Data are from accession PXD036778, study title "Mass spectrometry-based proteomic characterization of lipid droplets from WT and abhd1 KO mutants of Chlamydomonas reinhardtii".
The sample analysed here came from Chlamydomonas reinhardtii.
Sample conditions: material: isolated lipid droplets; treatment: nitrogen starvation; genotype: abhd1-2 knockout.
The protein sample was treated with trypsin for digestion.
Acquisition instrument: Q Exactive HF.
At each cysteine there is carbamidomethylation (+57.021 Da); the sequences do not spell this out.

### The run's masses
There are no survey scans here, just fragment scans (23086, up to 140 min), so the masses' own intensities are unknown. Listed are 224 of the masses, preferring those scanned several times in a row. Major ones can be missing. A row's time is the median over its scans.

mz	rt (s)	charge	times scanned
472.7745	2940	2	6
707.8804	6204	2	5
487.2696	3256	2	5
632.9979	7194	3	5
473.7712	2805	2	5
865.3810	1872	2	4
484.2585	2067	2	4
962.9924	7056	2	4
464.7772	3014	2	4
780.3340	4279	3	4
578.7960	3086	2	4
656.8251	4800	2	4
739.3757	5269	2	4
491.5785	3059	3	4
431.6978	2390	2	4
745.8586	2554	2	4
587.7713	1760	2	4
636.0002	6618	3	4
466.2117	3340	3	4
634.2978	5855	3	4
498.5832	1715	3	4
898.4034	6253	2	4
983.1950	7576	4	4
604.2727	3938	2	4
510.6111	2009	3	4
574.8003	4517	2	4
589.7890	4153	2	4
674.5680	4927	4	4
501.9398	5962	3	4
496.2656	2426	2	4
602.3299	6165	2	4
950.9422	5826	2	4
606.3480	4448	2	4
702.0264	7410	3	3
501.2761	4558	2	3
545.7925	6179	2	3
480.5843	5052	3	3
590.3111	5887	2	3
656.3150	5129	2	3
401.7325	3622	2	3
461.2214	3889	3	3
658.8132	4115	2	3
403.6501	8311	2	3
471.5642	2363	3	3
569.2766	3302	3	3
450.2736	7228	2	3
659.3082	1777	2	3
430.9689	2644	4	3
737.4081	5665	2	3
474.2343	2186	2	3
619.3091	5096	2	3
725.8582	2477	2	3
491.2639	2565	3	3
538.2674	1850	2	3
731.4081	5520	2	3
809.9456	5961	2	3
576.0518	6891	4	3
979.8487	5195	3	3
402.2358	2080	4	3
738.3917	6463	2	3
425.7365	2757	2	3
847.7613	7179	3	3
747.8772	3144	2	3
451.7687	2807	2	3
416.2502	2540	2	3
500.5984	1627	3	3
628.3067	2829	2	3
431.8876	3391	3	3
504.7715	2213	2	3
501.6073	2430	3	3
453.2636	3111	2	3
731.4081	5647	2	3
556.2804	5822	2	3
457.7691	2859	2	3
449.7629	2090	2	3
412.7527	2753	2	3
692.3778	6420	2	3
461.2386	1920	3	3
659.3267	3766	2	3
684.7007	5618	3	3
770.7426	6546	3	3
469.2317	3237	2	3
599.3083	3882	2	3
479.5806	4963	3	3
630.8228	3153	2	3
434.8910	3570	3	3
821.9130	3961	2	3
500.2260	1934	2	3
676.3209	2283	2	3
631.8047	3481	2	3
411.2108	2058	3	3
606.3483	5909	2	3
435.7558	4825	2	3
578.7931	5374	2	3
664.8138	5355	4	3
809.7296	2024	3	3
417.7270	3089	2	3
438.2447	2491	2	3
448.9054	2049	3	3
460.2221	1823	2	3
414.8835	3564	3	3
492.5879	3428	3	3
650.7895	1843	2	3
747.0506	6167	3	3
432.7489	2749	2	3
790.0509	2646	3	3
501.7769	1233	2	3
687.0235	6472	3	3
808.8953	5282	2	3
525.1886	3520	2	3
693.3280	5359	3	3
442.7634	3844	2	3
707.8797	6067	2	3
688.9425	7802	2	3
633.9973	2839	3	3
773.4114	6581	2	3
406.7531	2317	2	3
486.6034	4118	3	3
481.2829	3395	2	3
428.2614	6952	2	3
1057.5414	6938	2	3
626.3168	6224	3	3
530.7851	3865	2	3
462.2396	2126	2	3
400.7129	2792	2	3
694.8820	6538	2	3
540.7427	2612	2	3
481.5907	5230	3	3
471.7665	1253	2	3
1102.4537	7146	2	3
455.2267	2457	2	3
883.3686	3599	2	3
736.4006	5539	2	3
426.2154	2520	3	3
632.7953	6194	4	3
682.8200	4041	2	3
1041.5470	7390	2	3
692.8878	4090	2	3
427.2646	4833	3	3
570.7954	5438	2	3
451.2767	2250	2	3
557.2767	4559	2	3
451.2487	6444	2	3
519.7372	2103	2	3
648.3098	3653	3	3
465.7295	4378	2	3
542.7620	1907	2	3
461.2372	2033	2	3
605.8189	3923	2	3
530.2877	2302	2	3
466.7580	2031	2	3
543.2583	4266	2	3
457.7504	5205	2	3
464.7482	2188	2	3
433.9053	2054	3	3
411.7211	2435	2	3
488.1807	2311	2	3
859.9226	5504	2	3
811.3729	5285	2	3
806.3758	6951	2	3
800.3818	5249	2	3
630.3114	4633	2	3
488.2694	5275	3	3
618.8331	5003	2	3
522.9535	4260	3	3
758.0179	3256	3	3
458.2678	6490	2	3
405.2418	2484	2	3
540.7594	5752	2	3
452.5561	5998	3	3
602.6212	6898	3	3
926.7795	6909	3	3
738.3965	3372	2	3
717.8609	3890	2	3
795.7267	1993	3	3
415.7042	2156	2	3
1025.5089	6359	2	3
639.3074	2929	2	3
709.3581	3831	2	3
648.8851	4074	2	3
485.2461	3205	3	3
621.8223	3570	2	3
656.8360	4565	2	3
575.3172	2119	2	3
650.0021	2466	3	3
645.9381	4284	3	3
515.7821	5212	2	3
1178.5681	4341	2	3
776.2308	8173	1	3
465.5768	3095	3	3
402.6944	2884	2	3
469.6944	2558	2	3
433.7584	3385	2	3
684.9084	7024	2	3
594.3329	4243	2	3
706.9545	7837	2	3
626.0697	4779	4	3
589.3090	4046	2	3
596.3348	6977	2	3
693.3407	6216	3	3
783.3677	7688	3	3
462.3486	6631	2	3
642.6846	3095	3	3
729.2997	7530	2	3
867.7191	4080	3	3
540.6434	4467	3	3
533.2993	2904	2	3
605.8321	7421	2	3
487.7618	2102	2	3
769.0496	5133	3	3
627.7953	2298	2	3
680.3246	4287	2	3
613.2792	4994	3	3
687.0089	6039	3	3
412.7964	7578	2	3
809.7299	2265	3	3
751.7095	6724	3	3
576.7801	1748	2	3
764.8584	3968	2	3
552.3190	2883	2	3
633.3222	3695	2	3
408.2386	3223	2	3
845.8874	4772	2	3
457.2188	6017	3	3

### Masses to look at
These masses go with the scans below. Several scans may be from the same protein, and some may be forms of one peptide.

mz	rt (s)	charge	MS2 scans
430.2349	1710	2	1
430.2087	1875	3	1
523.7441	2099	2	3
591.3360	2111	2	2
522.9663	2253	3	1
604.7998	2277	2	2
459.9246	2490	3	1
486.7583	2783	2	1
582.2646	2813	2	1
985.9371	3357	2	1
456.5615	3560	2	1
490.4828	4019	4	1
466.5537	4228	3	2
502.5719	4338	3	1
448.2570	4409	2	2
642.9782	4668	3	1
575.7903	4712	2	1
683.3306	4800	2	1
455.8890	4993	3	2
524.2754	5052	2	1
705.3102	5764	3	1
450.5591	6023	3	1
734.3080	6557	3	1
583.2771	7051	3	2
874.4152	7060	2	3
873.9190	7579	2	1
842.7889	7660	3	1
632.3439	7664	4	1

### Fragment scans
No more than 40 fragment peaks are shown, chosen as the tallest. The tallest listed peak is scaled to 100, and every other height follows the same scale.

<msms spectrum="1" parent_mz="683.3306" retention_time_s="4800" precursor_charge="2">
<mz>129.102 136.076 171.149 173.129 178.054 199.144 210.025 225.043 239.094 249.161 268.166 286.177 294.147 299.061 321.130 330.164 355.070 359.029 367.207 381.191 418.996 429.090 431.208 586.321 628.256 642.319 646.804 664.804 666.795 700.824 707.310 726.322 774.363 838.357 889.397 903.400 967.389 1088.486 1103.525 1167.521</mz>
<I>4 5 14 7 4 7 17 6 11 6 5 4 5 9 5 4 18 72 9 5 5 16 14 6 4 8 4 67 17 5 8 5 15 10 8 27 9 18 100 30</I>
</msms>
Assignment: VVSIEMFEHM[Oxidation]K
Conf.: 99%
Peak labels: y9-CH4SO at 1103.525 | y9 at 1167.521 | y7-CH4SO at 903.400 | y6-CH4SO at 774.363 | y3 at 431.208 | a2 at 171.149 | y6 at 838.357 | y3-CH4SO at 367.207 | y7 at 967.389 | y5 at 707.310 | b2 at 199.144 | b3-H2O at 268.166 | y2 at 294.147 | b3 at 286.177 | y1-H2O at 129.102

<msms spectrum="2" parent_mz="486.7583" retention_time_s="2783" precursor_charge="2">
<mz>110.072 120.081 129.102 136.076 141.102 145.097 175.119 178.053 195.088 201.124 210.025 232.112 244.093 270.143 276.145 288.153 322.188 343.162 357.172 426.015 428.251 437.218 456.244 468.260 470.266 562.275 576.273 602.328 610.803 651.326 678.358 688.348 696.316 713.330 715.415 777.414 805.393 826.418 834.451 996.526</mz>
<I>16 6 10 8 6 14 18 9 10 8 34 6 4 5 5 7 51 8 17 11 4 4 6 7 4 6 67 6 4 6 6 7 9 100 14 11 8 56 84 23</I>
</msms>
Assignment: HGVQLDFR as its M+1 isotope
Conf.: 99%
Peak labels: y7 at 834.451 | y2 at 322.188 | y1 at 175.119 | imm(H) at 110.072 | b2 at 195.088 | imm(F) at 120.081 | VQLD internal at 456.244 | y5 at 678.358 | b3-H2O at 276.145 | y3 at 437.218

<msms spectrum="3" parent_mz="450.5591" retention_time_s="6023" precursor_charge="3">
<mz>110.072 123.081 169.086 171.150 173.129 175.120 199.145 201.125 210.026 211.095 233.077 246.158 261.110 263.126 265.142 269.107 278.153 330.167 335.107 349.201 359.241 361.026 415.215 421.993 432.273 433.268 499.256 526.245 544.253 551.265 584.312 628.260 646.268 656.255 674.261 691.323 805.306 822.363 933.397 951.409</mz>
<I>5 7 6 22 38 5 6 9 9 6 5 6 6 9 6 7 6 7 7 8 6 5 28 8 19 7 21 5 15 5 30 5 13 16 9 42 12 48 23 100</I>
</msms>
Relative to scan 1, this peptide measures about 15.99 Da lighter. The peaks in common include scan 1's b2. Moved by the same mass: scan 1's y2 to 278.153, y3 to 415.215, y5 to 691.323, y6 to 822.363, y7 to 951.409.
Assignment: VVSIEMFEHMK
Conf.: 99%
Peak labels: y7 at 951.409 | y6 at 822.363 | y5 at 691.323 | SI-CO internal at 173.129 | y3 at 415.215 | y7-H2O at 933.397 | a2 at 171.150 | y4 at 544.253 | SI internal at 201.125 | HM internal at 269.107 | SIE internal at 330.167 | y2 at 278.153 | b2 at 199.145 | y4-H2O at 526.245 | imm(H) at 110.072

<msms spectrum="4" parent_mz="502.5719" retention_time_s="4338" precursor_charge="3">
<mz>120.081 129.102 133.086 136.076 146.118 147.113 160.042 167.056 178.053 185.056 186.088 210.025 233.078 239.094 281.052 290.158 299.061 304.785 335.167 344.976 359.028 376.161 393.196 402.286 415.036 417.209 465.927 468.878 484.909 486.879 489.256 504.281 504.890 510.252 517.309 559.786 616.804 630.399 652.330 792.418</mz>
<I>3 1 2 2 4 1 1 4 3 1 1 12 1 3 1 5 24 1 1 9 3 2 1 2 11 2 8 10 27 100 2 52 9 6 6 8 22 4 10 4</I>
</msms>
Assignment: DSANVWFHRW[Dioxidation]R
Conf.: 85%
Competing matches: something unlisted [15%]
Peak labels: y8^2 at 616.804 | y9^2 at 652.330 | y7^2 at 559.786 | y6^2 at 510.252 | imm(F) at 120.081 | y2-NH3 at 376.161 | y5^2 at 417.209 | y2 at 393.196 | b2-H2O at 185.056 | y4-NH3^2 at 335.167

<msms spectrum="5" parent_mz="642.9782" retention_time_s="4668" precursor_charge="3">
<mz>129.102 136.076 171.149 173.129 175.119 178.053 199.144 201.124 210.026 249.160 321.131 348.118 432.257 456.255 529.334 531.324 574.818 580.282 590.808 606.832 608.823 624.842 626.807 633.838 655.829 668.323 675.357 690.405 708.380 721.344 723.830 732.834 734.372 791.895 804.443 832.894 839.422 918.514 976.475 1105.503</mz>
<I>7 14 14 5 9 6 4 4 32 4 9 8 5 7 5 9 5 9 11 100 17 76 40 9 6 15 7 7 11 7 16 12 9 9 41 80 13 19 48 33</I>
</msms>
Assignment: VVSIEM[Oxidation]FEHMKNYQR
Conf.: 99%
Peak labels: y7 at 976.475 | y9^2 at 626.807 | y8 at 1105.503 | a2 at 171.149 | imm(Y) at 136.076 | y6 at 839.422 | y5 at 708.380 | y4 at 580.282 | y1 at 175.119 | b2 at 199.144

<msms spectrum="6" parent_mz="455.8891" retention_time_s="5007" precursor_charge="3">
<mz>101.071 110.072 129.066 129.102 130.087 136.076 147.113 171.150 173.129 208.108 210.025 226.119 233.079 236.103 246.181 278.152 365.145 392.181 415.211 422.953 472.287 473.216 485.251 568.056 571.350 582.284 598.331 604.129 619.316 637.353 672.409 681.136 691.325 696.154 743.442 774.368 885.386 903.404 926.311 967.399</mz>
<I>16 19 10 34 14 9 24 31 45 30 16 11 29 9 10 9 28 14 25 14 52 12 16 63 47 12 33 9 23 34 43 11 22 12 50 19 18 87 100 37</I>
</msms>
Compared with scan 3, this peptide measures about 15.99 Da heavier. The peaks in common include scan 3's y2, y3 and y5. Moved by the same mass: scan 3's y7 to 967.399.
Assignment: VVSIEM[Oxidation]FEHMK
Conf.: 99%
Peak labels: y7-CH4SO at 903.404 | y7 at 967.399 | y1-H2O at 129.102 | a2 at 171.150 | y3^2 at 208.108 | y3 at 415.211 | y1 at 147.113 | y5 at 691.325 | imm(H) at 110.072 | y1-NH3 at 130.087 | y2 at 278.152

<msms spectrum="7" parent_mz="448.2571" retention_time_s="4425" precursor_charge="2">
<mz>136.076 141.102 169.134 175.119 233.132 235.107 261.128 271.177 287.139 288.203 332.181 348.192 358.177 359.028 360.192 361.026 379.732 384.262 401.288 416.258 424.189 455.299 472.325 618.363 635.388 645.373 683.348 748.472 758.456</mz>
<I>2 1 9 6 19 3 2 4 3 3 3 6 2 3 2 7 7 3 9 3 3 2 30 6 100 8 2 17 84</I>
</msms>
Assignment: M[Oxidation]IYALLR
Conf.: 99%
Peak labels: y5 at 635.388 | y4 at 472.325 | a2 at 233.132 | y6 at 748.472 | y3 at 401.288 | y1 at 175.119 | y5-NH3 at 618.363 | IYA internal at 348.192 | y2-NH3 at 271.177 | y2 at 288.203 | y3-NH3 at 384.262 | prec-CH4SO^2 at 416.258 | b3 at 424.189 | YA internal at 235.107 | b3-CH4SO at 360.192 | b2 at 261.128 | imm(Y) at 136.076 | y4-NH3 at 455.299

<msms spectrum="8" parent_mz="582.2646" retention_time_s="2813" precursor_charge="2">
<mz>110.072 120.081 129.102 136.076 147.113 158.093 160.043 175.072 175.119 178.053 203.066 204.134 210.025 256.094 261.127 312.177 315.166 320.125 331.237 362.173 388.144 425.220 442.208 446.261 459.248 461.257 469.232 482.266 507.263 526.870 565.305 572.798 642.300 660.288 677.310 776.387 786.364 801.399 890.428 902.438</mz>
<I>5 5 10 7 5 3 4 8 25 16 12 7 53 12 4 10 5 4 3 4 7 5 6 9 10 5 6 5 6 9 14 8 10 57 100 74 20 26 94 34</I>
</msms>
Assignment: DSANVW[Dioxidation]FHR
Conf.: 90%
Peak labels: y4 at 677.310 | y6 at 890.428 | y5 at 776.387 | y4-NH3 at 660.288 | y1 at 175.119 | b3-H2O at 256.094 | b2 at 203.066 | y2 at 312.177 | y3 at 459.248 | a2 at 175.072 | b4 at 388.144 | imm(H) at 110.072 | imm(F) at 120.081 | y1-NH3 at 158.093

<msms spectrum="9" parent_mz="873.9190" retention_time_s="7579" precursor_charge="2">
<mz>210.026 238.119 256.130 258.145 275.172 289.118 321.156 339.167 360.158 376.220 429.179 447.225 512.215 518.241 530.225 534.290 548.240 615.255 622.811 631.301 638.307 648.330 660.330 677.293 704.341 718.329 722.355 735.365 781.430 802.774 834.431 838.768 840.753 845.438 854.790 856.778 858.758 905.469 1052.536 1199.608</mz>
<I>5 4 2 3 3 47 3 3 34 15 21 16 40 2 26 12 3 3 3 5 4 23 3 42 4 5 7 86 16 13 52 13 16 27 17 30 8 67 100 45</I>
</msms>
Assignment: [Formyl]-YPASTFFAVSNSATQK
Conf.: 90%
Peak labels: y10 at 1052.536 | y7 at 735.365 | y9 at 905.469 | y8 at 834.431 | b2 at 289.118 | y11 at 1199.608 | b6-H2O at 677.293 | b3 at 360.158 | b5-H2O at 530.225 | y6 at 648.330 | b4-H2O at 429.179 | y3 at 376.220 | y5 at 534.290 | y7-NH3 at 718.329 | y6-NH3 at 631.301 | PAS-H2O internal at 238.119 | y2-NH3 at 258.145 | b5 at 548.240 | y2 at 275.172 | PAS internal at 256.130

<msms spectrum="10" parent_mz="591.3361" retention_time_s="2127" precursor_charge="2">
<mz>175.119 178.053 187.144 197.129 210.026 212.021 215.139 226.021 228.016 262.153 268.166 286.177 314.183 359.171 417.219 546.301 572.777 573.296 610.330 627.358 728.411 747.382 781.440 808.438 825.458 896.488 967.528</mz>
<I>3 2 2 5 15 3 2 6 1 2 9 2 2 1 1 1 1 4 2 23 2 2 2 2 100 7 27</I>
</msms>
Assignment: ITAAPTPINQR
Conf.: 99%
Peak labels: y7 at 825.458 | y9 at 967.528 | y5 at 627.358 | b3-H2O at 268.166 | y8 at 896.488 | b2-H2O at 197.129 | y1 at 175.119 | y7-NH3 at 808.438 | y6 at 728.411 | y5-NH3 at 610.330 | y5^2 at 314.183 | a2 at 187.144 | b2 at 215.139 | b3 at 286.177 | y3 at 417.219

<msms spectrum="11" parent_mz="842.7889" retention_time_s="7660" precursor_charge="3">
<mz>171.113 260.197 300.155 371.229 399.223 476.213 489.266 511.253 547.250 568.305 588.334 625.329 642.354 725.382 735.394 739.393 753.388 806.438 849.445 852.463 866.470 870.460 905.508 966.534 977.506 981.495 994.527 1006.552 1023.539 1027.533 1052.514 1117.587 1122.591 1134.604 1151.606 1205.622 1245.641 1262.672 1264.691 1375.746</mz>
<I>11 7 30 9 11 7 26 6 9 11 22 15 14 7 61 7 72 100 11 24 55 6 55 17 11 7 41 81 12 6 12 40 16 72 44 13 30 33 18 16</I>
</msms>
Assignment: VAEVPKDLNGQLQQTVAFVNDLK
Conf.: 99%
Peak labels: y7 at 806.438 | y9 at 1006.552 | y10 at 1134.604 | y6 at 735.394 | y8 at 905.508 | b11 at 1151.606 | y10-NH3 at 1117.587 | y11 at 1262.672 | y11-NH3 at 1245.641 | b3 at 300.155 | y4 at 489.266 | y5 at 588.334 | b12 at 1264.691 | b9 at 966.534 | y12 at 1375.746 | PKDLNG internal at 625.329 | y22-NH3^2 at 1205.622 | b10 at 1023.539 | PKDLN internal at 568.305 | b4 at 399.223 | b2 at 171.113 | a4 at 371.229 | FVND internal at 476.213 | y2 at 260.197 | b7 at 739.393

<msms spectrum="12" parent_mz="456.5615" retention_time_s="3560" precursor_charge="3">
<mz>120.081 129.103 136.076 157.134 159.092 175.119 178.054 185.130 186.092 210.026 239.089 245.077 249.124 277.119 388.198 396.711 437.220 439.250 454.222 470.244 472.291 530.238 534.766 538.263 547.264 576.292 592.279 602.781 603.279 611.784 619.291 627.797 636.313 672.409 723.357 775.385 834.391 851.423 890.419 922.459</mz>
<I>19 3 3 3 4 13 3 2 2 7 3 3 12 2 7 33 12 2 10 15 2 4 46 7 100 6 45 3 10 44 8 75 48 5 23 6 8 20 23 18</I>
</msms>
Assignment: IADEAQFRFDR
Conf.: 99%
Peak labels: y10^2 at 627.797 | y8^2 at 534.766 | y9^2 at 592.279 | y5-NH3 at 723.357 | y6-NH3 at 851.423 | imm(F) at 120.081 | y7-NH3 at 922.459 | y7^2 at 470.244 | y1 at 175.119 | y3 at 437.220 | y10-NH3^2 at 619.291 | y4-NH3 at 576.292 | a2 at 157.134 | DE internal at 245.077 | b2 at 185.130

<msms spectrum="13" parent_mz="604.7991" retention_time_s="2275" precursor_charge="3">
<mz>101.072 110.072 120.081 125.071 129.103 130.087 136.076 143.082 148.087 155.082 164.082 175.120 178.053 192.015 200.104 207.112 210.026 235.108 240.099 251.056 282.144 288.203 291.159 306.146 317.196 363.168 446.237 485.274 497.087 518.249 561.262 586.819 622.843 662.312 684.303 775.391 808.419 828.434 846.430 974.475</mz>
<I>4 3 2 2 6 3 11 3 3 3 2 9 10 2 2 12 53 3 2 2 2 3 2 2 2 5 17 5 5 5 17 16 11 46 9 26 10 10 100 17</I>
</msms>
Assignment: unidentified
Some peaks fit a peptide that may have been co-isolated: AYQALTDEAAR (2+, m/z 604.80): y1 at 175.120 | b2 at 235.108 | b3 at 363.168 | y4 at 446.237 | y5 at 561.262 | y6 at 662.312 | y7 at 775.391 | y8 at 846.430

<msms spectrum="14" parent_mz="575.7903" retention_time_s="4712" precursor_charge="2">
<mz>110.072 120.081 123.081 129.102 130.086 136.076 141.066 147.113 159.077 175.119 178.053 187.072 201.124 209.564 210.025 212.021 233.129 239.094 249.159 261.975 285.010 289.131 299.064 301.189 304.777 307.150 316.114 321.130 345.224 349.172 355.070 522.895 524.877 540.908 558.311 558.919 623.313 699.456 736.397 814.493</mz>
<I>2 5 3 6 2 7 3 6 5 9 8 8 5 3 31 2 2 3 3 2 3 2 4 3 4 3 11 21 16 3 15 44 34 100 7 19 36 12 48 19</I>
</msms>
Assignment: GEEVLYDLGR
Conf.: 99%
Peak labels: y6 at 736.397 | y5 at 623.313 | y3 at 345.224 | b3 at 316.114 | y1 at 175.119 | b2 at 187.072 | imm(Y) at 136.076 | a2 at 159.077

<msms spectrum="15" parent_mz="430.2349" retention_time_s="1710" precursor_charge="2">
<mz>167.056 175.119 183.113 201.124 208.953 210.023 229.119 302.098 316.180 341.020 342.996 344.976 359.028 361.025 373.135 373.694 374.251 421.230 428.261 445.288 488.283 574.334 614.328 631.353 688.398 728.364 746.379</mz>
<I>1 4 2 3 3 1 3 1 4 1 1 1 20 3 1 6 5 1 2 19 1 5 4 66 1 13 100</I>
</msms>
Assignment: IDGEAAKR
Conf.: 99%
Peak labels: y7 at 746.379 | y6 at 631.353 | y4 at 445.288 | y7-H2O at 728.364 | y7^2 at 373.694 | y5 at 574.334 | y3 at 374.251 | y1 at 175.119 | y6-NH3 at 614.328 | y6^2 at 316.180 | a2 at 201.124 | b2 at 229.119 | y4-NH3 at 428.261 | prec-H2O^2 at 421.230 | DGEA internal at 373.135 | DGE internal at 302.098

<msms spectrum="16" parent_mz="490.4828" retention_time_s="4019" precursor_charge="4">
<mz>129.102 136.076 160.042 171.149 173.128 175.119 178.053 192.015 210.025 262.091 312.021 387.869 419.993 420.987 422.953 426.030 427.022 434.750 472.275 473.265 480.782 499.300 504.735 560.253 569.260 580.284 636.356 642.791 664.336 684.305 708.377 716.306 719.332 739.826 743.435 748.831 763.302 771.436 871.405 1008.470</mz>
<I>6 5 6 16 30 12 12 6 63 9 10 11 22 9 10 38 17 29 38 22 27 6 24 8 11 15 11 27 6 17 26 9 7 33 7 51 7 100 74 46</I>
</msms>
Compared with scan 5, this peptide measures about 31.99 Da heavier. Shared peaks include that scan's y1, y4 and y5. Moved by the same mass, divided by the ion's charge: that scan's y6 to 871.405, y7 to 1008.470, y9^2 to 642.791.
Assignment: VVSIEM[Oxidation]FEHM[Dioxidation]KNYQR
Conf.: 90%
Peak labels: y6 at 871.405 | y7 at 1008.470 | y9^2 at 642.791 | y5 at 708.377 | y7^2 at 504.735 | y10-CH4SO^2 at 684.305 | a2 at 171.149 | y4 at 580.284 | y1 at 175.119 | y8^2 at 569.260 | y10^2 at 716.306 | y8-H2O^2 at 560.253 | imm(Y) at 136.076

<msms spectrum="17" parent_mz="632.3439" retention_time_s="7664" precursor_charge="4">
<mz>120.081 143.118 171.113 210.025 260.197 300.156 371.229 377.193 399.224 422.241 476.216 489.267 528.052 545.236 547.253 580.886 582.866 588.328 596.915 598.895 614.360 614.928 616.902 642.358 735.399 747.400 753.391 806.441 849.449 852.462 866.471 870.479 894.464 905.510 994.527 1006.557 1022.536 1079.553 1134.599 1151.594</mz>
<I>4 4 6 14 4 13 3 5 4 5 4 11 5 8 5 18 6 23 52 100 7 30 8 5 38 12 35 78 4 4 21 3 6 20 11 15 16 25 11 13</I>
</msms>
The same neutral mass as scan 11, in a different charge state and at about the same time. Shared peaks include that scan's b4, b11, y2, y4, y6, y7, y8 and y9.
Assignment: VAEVPKDLNGQLQQTVAFVNDLK
Conf.: 99%
Peak labels: y7 at 806.441 | y6 at 735.399 | y8 at 905.510 | y9 at 1006.557 | b3 at 300.156 | b11 at 1151.594 | y4 at 489.267 | b2 at 171.113 | y2 at 260.197 | FVND internal at 476.216 | imm(F) at 120.081 | b4 at 399.224 | a2 at 143.118 | a4 at 371.229
Looks chimeric with: GDAGGVVYPGGAFDPLGFAK (3+, m/z 632.31): y4 at 422.241 | y7 at 747.400 | y10 at 1022.536 | y11 at 1079.553

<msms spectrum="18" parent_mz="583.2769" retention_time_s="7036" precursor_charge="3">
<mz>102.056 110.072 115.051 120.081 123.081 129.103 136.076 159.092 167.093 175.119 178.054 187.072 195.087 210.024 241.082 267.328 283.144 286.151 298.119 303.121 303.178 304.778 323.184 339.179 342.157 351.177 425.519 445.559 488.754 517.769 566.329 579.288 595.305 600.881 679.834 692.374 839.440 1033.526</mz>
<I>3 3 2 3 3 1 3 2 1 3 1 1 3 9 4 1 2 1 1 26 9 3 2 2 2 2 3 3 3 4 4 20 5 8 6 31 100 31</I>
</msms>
Assignment: GGEEWGVGHFLFEQR
Conf.: 99%
Peak labels: y6 at 839.440 | y5 at 692.374 | y8 at 1033.526 | y4 at 579.288 | y2 at 303.178 | y11-NH3^2 at 679.834 | y10^2 at 595.305 | y7^2 at 488.754 | y1 at 175.119 | imm(F) at 120.081 | GH internal at 195.087 | imm(H) at 110.072 | imm(E) at 102.056 | imm(W) at 159.092 | GVGH internal at 351.177 | b2 at 115.051 | GHF internal at 342.157 | y2-NH3 at 286.151 | GH-CO internal at 167.093 | GE internal at 187.072

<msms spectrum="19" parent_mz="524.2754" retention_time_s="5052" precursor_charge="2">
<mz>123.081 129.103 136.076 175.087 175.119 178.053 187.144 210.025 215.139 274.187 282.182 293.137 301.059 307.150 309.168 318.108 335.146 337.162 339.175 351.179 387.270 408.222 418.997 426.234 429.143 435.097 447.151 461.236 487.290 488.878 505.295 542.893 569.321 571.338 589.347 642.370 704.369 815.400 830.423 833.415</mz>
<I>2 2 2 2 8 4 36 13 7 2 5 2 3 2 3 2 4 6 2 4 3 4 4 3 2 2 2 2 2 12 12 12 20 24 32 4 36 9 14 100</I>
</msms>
Assignment: TLEDW[Oxidation]LVR
Conf.: 90%
Peak labels: y6 at 833.415 | a2 at 187.144 | y5 at 704.369 | y4 at 589.347 | y4-H2O at 571.338 | y6-H2O at 815.400 | y1 at 175.119 | b2 at 215.139 | y3 at 387.270 | EDW[Oxidation] internal at 447.151 | y2 at 274.187 | DW[Oxidation] internal at 318.108 | EDW[Oxidation]-H2O internal at 429.143

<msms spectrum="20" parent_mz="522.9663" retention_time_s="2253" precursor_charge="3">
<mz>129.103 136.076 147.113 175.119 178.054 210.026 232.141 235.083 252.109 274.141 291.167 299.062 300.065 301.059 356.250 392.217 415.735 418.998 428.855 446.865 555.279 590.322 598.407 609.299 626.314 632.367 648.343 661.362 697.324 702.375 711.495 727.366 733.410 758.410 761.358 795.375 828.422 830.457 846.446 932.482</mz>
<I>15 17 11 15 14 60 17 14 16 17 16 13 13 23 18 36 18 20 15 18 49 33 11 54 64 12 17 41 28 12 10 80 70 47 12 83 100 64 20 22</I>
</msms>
Assignment: EVRKILTTAYTGSK
Conf.: 99%
Peak labels: y8 at 828.422 | y7 at 727.366 | y6 at 626.314 | y6-NH3 at 609.299 | y5 at 555.279 | y4 at 392.217 | imm(Y) at 136.076 | y3-NH3 at 274.141 | y3 at 291.167 | y1-H2O at 129.103 | b13-NH3^2 at 702.375 | y1 at 147.113

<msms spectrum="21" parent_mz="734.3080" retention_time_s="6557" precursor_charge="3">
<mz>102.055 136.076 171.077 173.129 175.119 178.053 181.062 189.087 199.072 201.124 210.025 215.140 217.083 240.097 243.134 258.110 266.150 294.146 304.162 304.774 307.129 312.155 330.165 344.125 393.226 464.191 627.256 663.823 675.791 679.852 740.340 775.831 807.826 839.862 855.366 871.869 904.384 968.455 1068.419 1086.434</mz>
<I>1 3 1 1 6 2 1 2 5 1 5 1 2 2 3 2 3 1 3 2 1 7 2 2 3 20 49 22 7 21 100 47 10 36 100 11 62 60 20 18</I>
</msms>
Assignment: ESLEQAEYNM[Oxidation]LDLYCER with a sodium ion in place of a proton (+21.982 Da); the site is not settled
Conf.: 90%
Peak labels: y6 at 855.366 | y5 at 740.340 | y7 at 968.455 | y4 at 627.256 | y12-CH4SO^2 at 775.831 | y13-CH4SO^2 at 839.862 | b9-H2O at 1068.419 | y3 at 464.191 | b9 at 1086.434 | y13^2 at 871.869 | y12^2 at 807.826 | b3-H2O at 312.155 | y1 at 175.119 | b2-H2O at 199.072 | imm(Y) at 136.076 | y2 at 304.162 | LE internal at 243.134 | b2 at 217.083 | b3 at 330.165 | a2 at 189.087 | EQ-H2O internal at 240.097 | EQ internal at 258.110 | LE-CO internal at 215.140 | SL-CO internal at 173.129 | SL internal at 201.124 | a1 at 102.055

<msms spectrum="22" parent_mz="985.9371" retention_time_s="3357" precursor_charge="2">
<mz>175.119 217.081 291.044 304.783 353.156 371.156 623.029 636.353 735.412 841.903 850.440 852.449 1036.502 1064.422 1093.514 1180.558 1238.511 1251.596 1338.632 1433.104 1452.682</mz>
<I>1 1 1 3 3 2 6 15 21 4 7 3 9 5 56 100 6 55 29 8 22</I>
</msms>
Assignment: TASEENSASGGEDVGGYLAR as its M+1 isotope
Conf.: 98%
Peak labels: y12 at 1180.558 | y11 at 1093.514 | y13 at 1251.596 | y14 at 1338.632 | y15 at 1452.682 | y7 at 735.412 | y6 at 636.353 | y10 at 1036.502 | y8 at 850.440 | b4-H2O at 371.156 | y1 at 175.119 | SE internal at 217.081

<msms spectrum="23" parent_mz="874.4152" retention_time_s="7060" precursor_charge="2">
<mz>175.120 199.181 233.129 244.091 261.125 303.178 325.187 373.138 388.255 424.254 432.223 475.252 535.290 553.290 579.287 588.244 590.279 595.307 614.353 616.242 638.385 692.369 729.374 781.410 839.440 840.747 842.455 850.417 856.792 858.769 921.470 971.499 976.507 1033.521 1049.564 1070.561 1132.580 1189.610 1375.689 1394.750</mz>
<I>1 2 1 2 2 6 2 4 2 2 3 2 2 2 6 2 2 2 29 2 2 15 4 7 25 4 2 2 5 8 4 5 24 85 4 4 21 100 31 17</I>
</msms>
Same neutral mass as scan 18, in a different charge state and at about the same time. Shared peaks include that scan's y1, y2, y4, y5, y6, y8 and y10^2.
Assignment: GGEEWGVGHFLFEQR
Conf.: 99%
Peak labels: y10 at 1189.610 | y8 at 1033.521 | y11 at 1375.689 | y6 at 839.440 | y7 at 976.507 | y9 at 1132.580 | y5 at 692.369 | y4 at 579.287 | y2 at 303.178 | b4 at 373.138 | y3 at 432.223 | a6 at 588.244 | b3 at 244.091 | y10^2 at 595.307 | b6 at 616.242 | y1 at 175.120

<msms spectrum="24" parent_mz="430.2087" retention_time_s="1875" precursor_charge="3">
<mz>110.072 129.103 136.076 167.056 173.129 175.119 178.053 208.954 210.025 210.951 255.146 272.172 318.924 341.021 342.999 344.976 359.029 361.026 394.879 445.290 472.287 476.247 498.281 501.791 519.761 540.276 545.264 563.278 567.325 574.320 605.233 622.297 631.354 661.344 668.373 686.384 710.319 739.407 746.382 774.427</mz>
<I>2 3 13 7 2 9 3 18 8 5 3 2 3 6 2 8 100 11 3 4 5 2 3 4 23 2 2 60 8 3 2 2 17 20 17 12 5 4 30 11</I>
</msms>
Assignment: YSSCLYRSPR
Conf.: 99%
Peak labels: y9^2 at 563.278 | y8^2 at 519.761 | y5-NH3 at 661.344 | imm(Y) at 136.076 | y6-NH3 at 774.427 | y1 at 175.119 | y4-NH3 at 498.281 | y2-NH3 at 255.146 | y7^2 at 476.247 | y2 at 272.172

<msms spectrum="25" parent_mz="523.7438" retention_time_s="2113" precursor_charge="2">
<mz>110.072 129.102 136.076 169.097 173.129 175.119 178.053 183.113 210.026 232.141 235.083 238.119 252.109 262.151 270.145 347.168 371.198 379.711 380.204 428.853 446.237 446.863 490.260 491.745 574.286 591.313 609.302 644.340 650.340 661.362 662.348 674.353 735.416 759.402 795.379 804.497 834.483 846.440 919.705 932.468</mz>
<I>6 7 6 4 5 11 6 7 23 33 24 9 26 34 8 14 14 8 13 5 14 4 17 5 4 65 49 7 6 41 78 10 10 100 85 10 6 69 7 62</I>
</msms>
Assignment: NHWYVN[Deamidated]GR
Conf.: 99%
Peak labels: y6 at 795.379 | y5 at 609.302 | y2 at 232.141 | b2 at 252.109 | b2-NH3 at 235.083 | y3 at 347.168 | y4 at 446.237 | y1 at 175.119 | imm(H) at 110.072 | imm(Y) at 136.076

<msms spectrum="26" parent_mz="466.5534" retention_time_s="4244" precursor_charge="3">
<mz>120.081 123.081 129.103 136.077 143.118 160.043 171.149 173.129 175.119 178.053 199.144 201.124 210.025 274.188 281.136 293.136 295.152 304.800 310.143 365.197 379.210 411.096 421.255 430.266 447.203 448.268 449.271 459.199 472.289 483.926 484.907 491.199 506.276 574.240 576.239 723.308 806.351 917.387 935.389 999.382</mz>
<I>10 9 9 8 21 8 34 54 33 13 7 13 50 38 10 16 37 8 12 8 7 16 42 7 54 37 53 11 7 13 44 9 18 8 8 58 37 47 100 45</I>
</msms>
Compared with scan 6, this peptide measures about 31.99 Da heavier. Shifted by that mass: scan 6's y2 to 310.143, y3 to 447.203, y5 to 723.308, y7 to 999.382.
Assignment: VVSIEM[Oxidation]FEHM[Dioxidation]K
Conf.: 85%
Competing matches: something unlisted [15%]
Peak labels: y7-CH4SO at 935.389 | y5 at 723.308 | y3 at 447.203 | y7 at 999.382 | y6-CH4SO at 806.351 | a2 at 171.149 | y2 at 310.143 | imm(F) at 120.081 | y1-H2O at 129.103 | y7-H2O^2 at 491.199 | y4 at 576.239 | b2 at 199.144

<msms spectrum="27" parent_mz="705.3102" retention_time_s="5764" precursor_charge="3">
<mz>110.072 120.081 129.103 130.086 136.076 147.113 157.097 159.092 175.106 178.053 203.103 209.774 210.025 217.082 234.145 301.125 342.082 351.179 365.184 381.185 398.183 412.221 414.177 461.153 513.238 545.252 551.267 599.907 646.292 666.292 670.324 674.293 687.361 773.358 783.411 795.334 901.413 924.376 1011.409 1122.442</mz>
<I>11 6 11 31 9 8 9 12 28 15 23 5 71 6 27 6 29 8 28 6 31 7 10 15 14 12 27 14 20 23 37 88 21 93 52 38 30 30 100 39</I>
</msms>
Assignment: TTPYHFEVQSEEDWMSK
Conf.: 99%
Peak labels: y8 at 1011.409 | PYHFEV internal at 773.358 | PYHFE internal at 674.293 | y9-NH3 at 1122.442 | y6 at 795.334 | PYH internal at 398.183 | y1-NH3 at 130.086 | y7 at 924.376 | a2 at 175.106 | y3 at 365.184 | y4 at 551.267 | y2 at 234.145 | b2 at 203.103 | y5 at 666.292 | SEED internal at 461.153 | PYHF internal at 545.252 | imm(W) at 159.092 | y1-H2O at 129.103 | imm(H) at 110.072 | HFE internal at 414.177 | imm(Y) at 136.076 | y1 at 147.113 | imm(F) at 120.081 | SE internal at 217.082

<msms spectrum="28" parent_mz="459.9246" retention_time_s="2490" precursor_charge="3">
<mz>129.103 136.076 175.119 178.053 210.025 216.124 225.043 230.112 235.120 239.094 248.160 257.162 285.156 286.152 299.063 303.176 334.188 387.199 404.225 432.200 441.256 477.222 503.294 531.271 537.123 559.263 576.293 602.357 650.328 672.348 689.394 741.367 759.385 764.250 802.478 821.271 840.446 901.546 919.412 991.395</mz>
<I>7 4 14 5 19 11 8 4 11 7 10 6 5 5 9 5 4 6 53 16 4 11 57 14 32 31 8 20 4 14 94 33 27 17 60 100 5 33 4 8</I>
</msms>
Assignment: QNPHVISVVTQR
Conf.: 99%
Peak labels: y6 at 689.394 | y7 at 802.478 | y4 at 503.294 | y3 at 404.225 | y8 at 901.546 | b5-NH3 at 559.263 | b7-NH3 at 759.385 | y5 at 602.357 | b6-NH3 at 672.348 | y1 at 175.119 | b4 at 477.222 | PH internal at 235.120 | b5 at 576.293 | y3-NH3 at 387.199 | y2-NH3 at 286.152 | y2 at 303.176 | TQ internal at 230.112 | PHV internal at 334.188

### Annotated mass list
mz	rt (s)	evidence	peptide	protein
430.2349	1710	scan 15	IDGEAAKR	Uncharacterized protein (A0A2K3DCZ6)
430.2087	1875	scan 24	YSSCLYRSPR	Uncharacterized protein (A0A2K3DCZ6)
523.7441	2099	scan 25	NHWYVN[Deamidated]GR	Uncharacterized protein (A0A2K3DCZ6)
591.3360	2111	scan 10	ITAAPTPINQR	AB hydrolase-1 domain-containing protein (A0A2K3D289)
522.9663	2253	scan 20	EVRKILTTAYTGSK	Uncharacterized protein (A0A2K3DCZ6)
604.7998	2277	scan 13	unknown	-
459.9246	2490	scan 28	QNPHVISVVTQR	AB hydrolase-1 domain-containing protein (A0A2K3D289)
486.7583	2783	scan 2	HGVQLDFR as its M+1 isotope	AB hydrolase-1 domain-containing protein (A0A2K3D289)
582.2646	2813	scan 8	DSANVW[Dioxidation]FHR	Uncharacterized protein (A0A2K3DCZ6)
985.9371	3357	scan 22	TASEENSASGGEDVGGYLAR as its M+1 isotope	AB hydrolase-1 domain-containing protein (A0A2K3D289)
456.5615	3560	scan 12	IADEAQFRFDR	Uncharacterized protein (A0A2K3E4Q3)
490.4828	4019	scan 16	VVSIEM[Oxidation]FEHM[Dioxidation]KNYQR	Uncharacterized protein (A0A2K3DCZ6)
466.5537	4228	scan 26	VVSIEM[Oxidation]FEHM[Dioxidation]K	Uncharacterized protein (A0A2K3DCZ6)
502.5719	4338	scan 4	DSANVWFHRW[Dioxidation]R	Uncharacterized protein (A0A2K3DCZ6)
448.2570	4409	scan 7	M[Oxidation]IYALLR	Uncharacterized protein (A0A2K3DCZ6)
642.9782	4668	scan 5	VVSIEM[Oxidation]FEHMKNYQR	Uncharacterized protein (A0A2K3DCZ6)
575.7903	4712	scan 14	GEEVLYDLGR	AB hydrolase-1 domain-containing protein (A0A2K3D289)
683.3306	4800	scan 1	VVSIEMFEHM[Oxidation]K	Uncharacterized protein (A0A2K3DCZ6)
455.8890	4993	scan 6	VVSIEM[Oxidation]FEHMK	Uncharacterized protein (A0A2K3DCZ6)
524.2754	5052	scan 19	TLEDW[Oxidation]LVR	Uncharacterized protein (A0A2K3DCZ6)
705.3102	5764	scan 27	TTPYHFEVQSEEDWMSK	Uncharacterized protein (A0A2K3DCZ6)
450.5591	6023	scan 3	VVSIEMFEHMK	Uncharacterized protein (A0A2K3DCZ6)
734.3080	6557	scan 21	ESLEQAEYNM[Oxidation]LDLYCER plus a sodium ion in place of a proton (+21.982 Da), site not determined	Uncharacterized protein (A0A2K3DCZ6)
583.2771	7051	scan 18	GGEEWGVGHFLFEQR	Uncharacterized protein (A0A2K3DCZ6)
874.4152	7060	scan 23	GGEEWGVGHFLFEQR	Uncharacterized protein (A0A2K3DCZ6)
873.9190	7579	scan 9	[Formyl]-YPASTFFAVSNSATQK	Uncharacterized protein (A0A2K3DCZ6)
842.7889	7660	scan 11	VAEVPKDLNGQLQQTVAFVNDLK	Uncharacterized protein (A0A2K3DCZ6)
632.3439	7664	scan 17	VAEVPKDLNGQLQQTVAFVNDLK	Uncharacterized protein (A0A2K3DCZ6)

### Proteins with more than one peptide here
- Scans 1, 3, 4, 5, 6, 7, 8, 9, 11, 15, 16, 17, 18, 19, 20, 21, 23, 24, 25, 26 and 27: 15 peptides of Uncharacterized protein (CHLRE_09g398700v5, A0A2K3DCZ6). These scans cover residues 1-7, 52-74, 107-133, 160-175, 178-185, 212-226, 250-266, 291-298, 303-310, 317-341 and 355-369 of its 370 residues.
- Scans 2, 10, 14, 22 and 28: 5 peptides of AB hydrolase-1 domain-containing protein (CHLRE_12g489200v5, A0A2K3D289). These scans cover residues 45-55, 246-275, 448-455 and 525-536 of its 622 residues.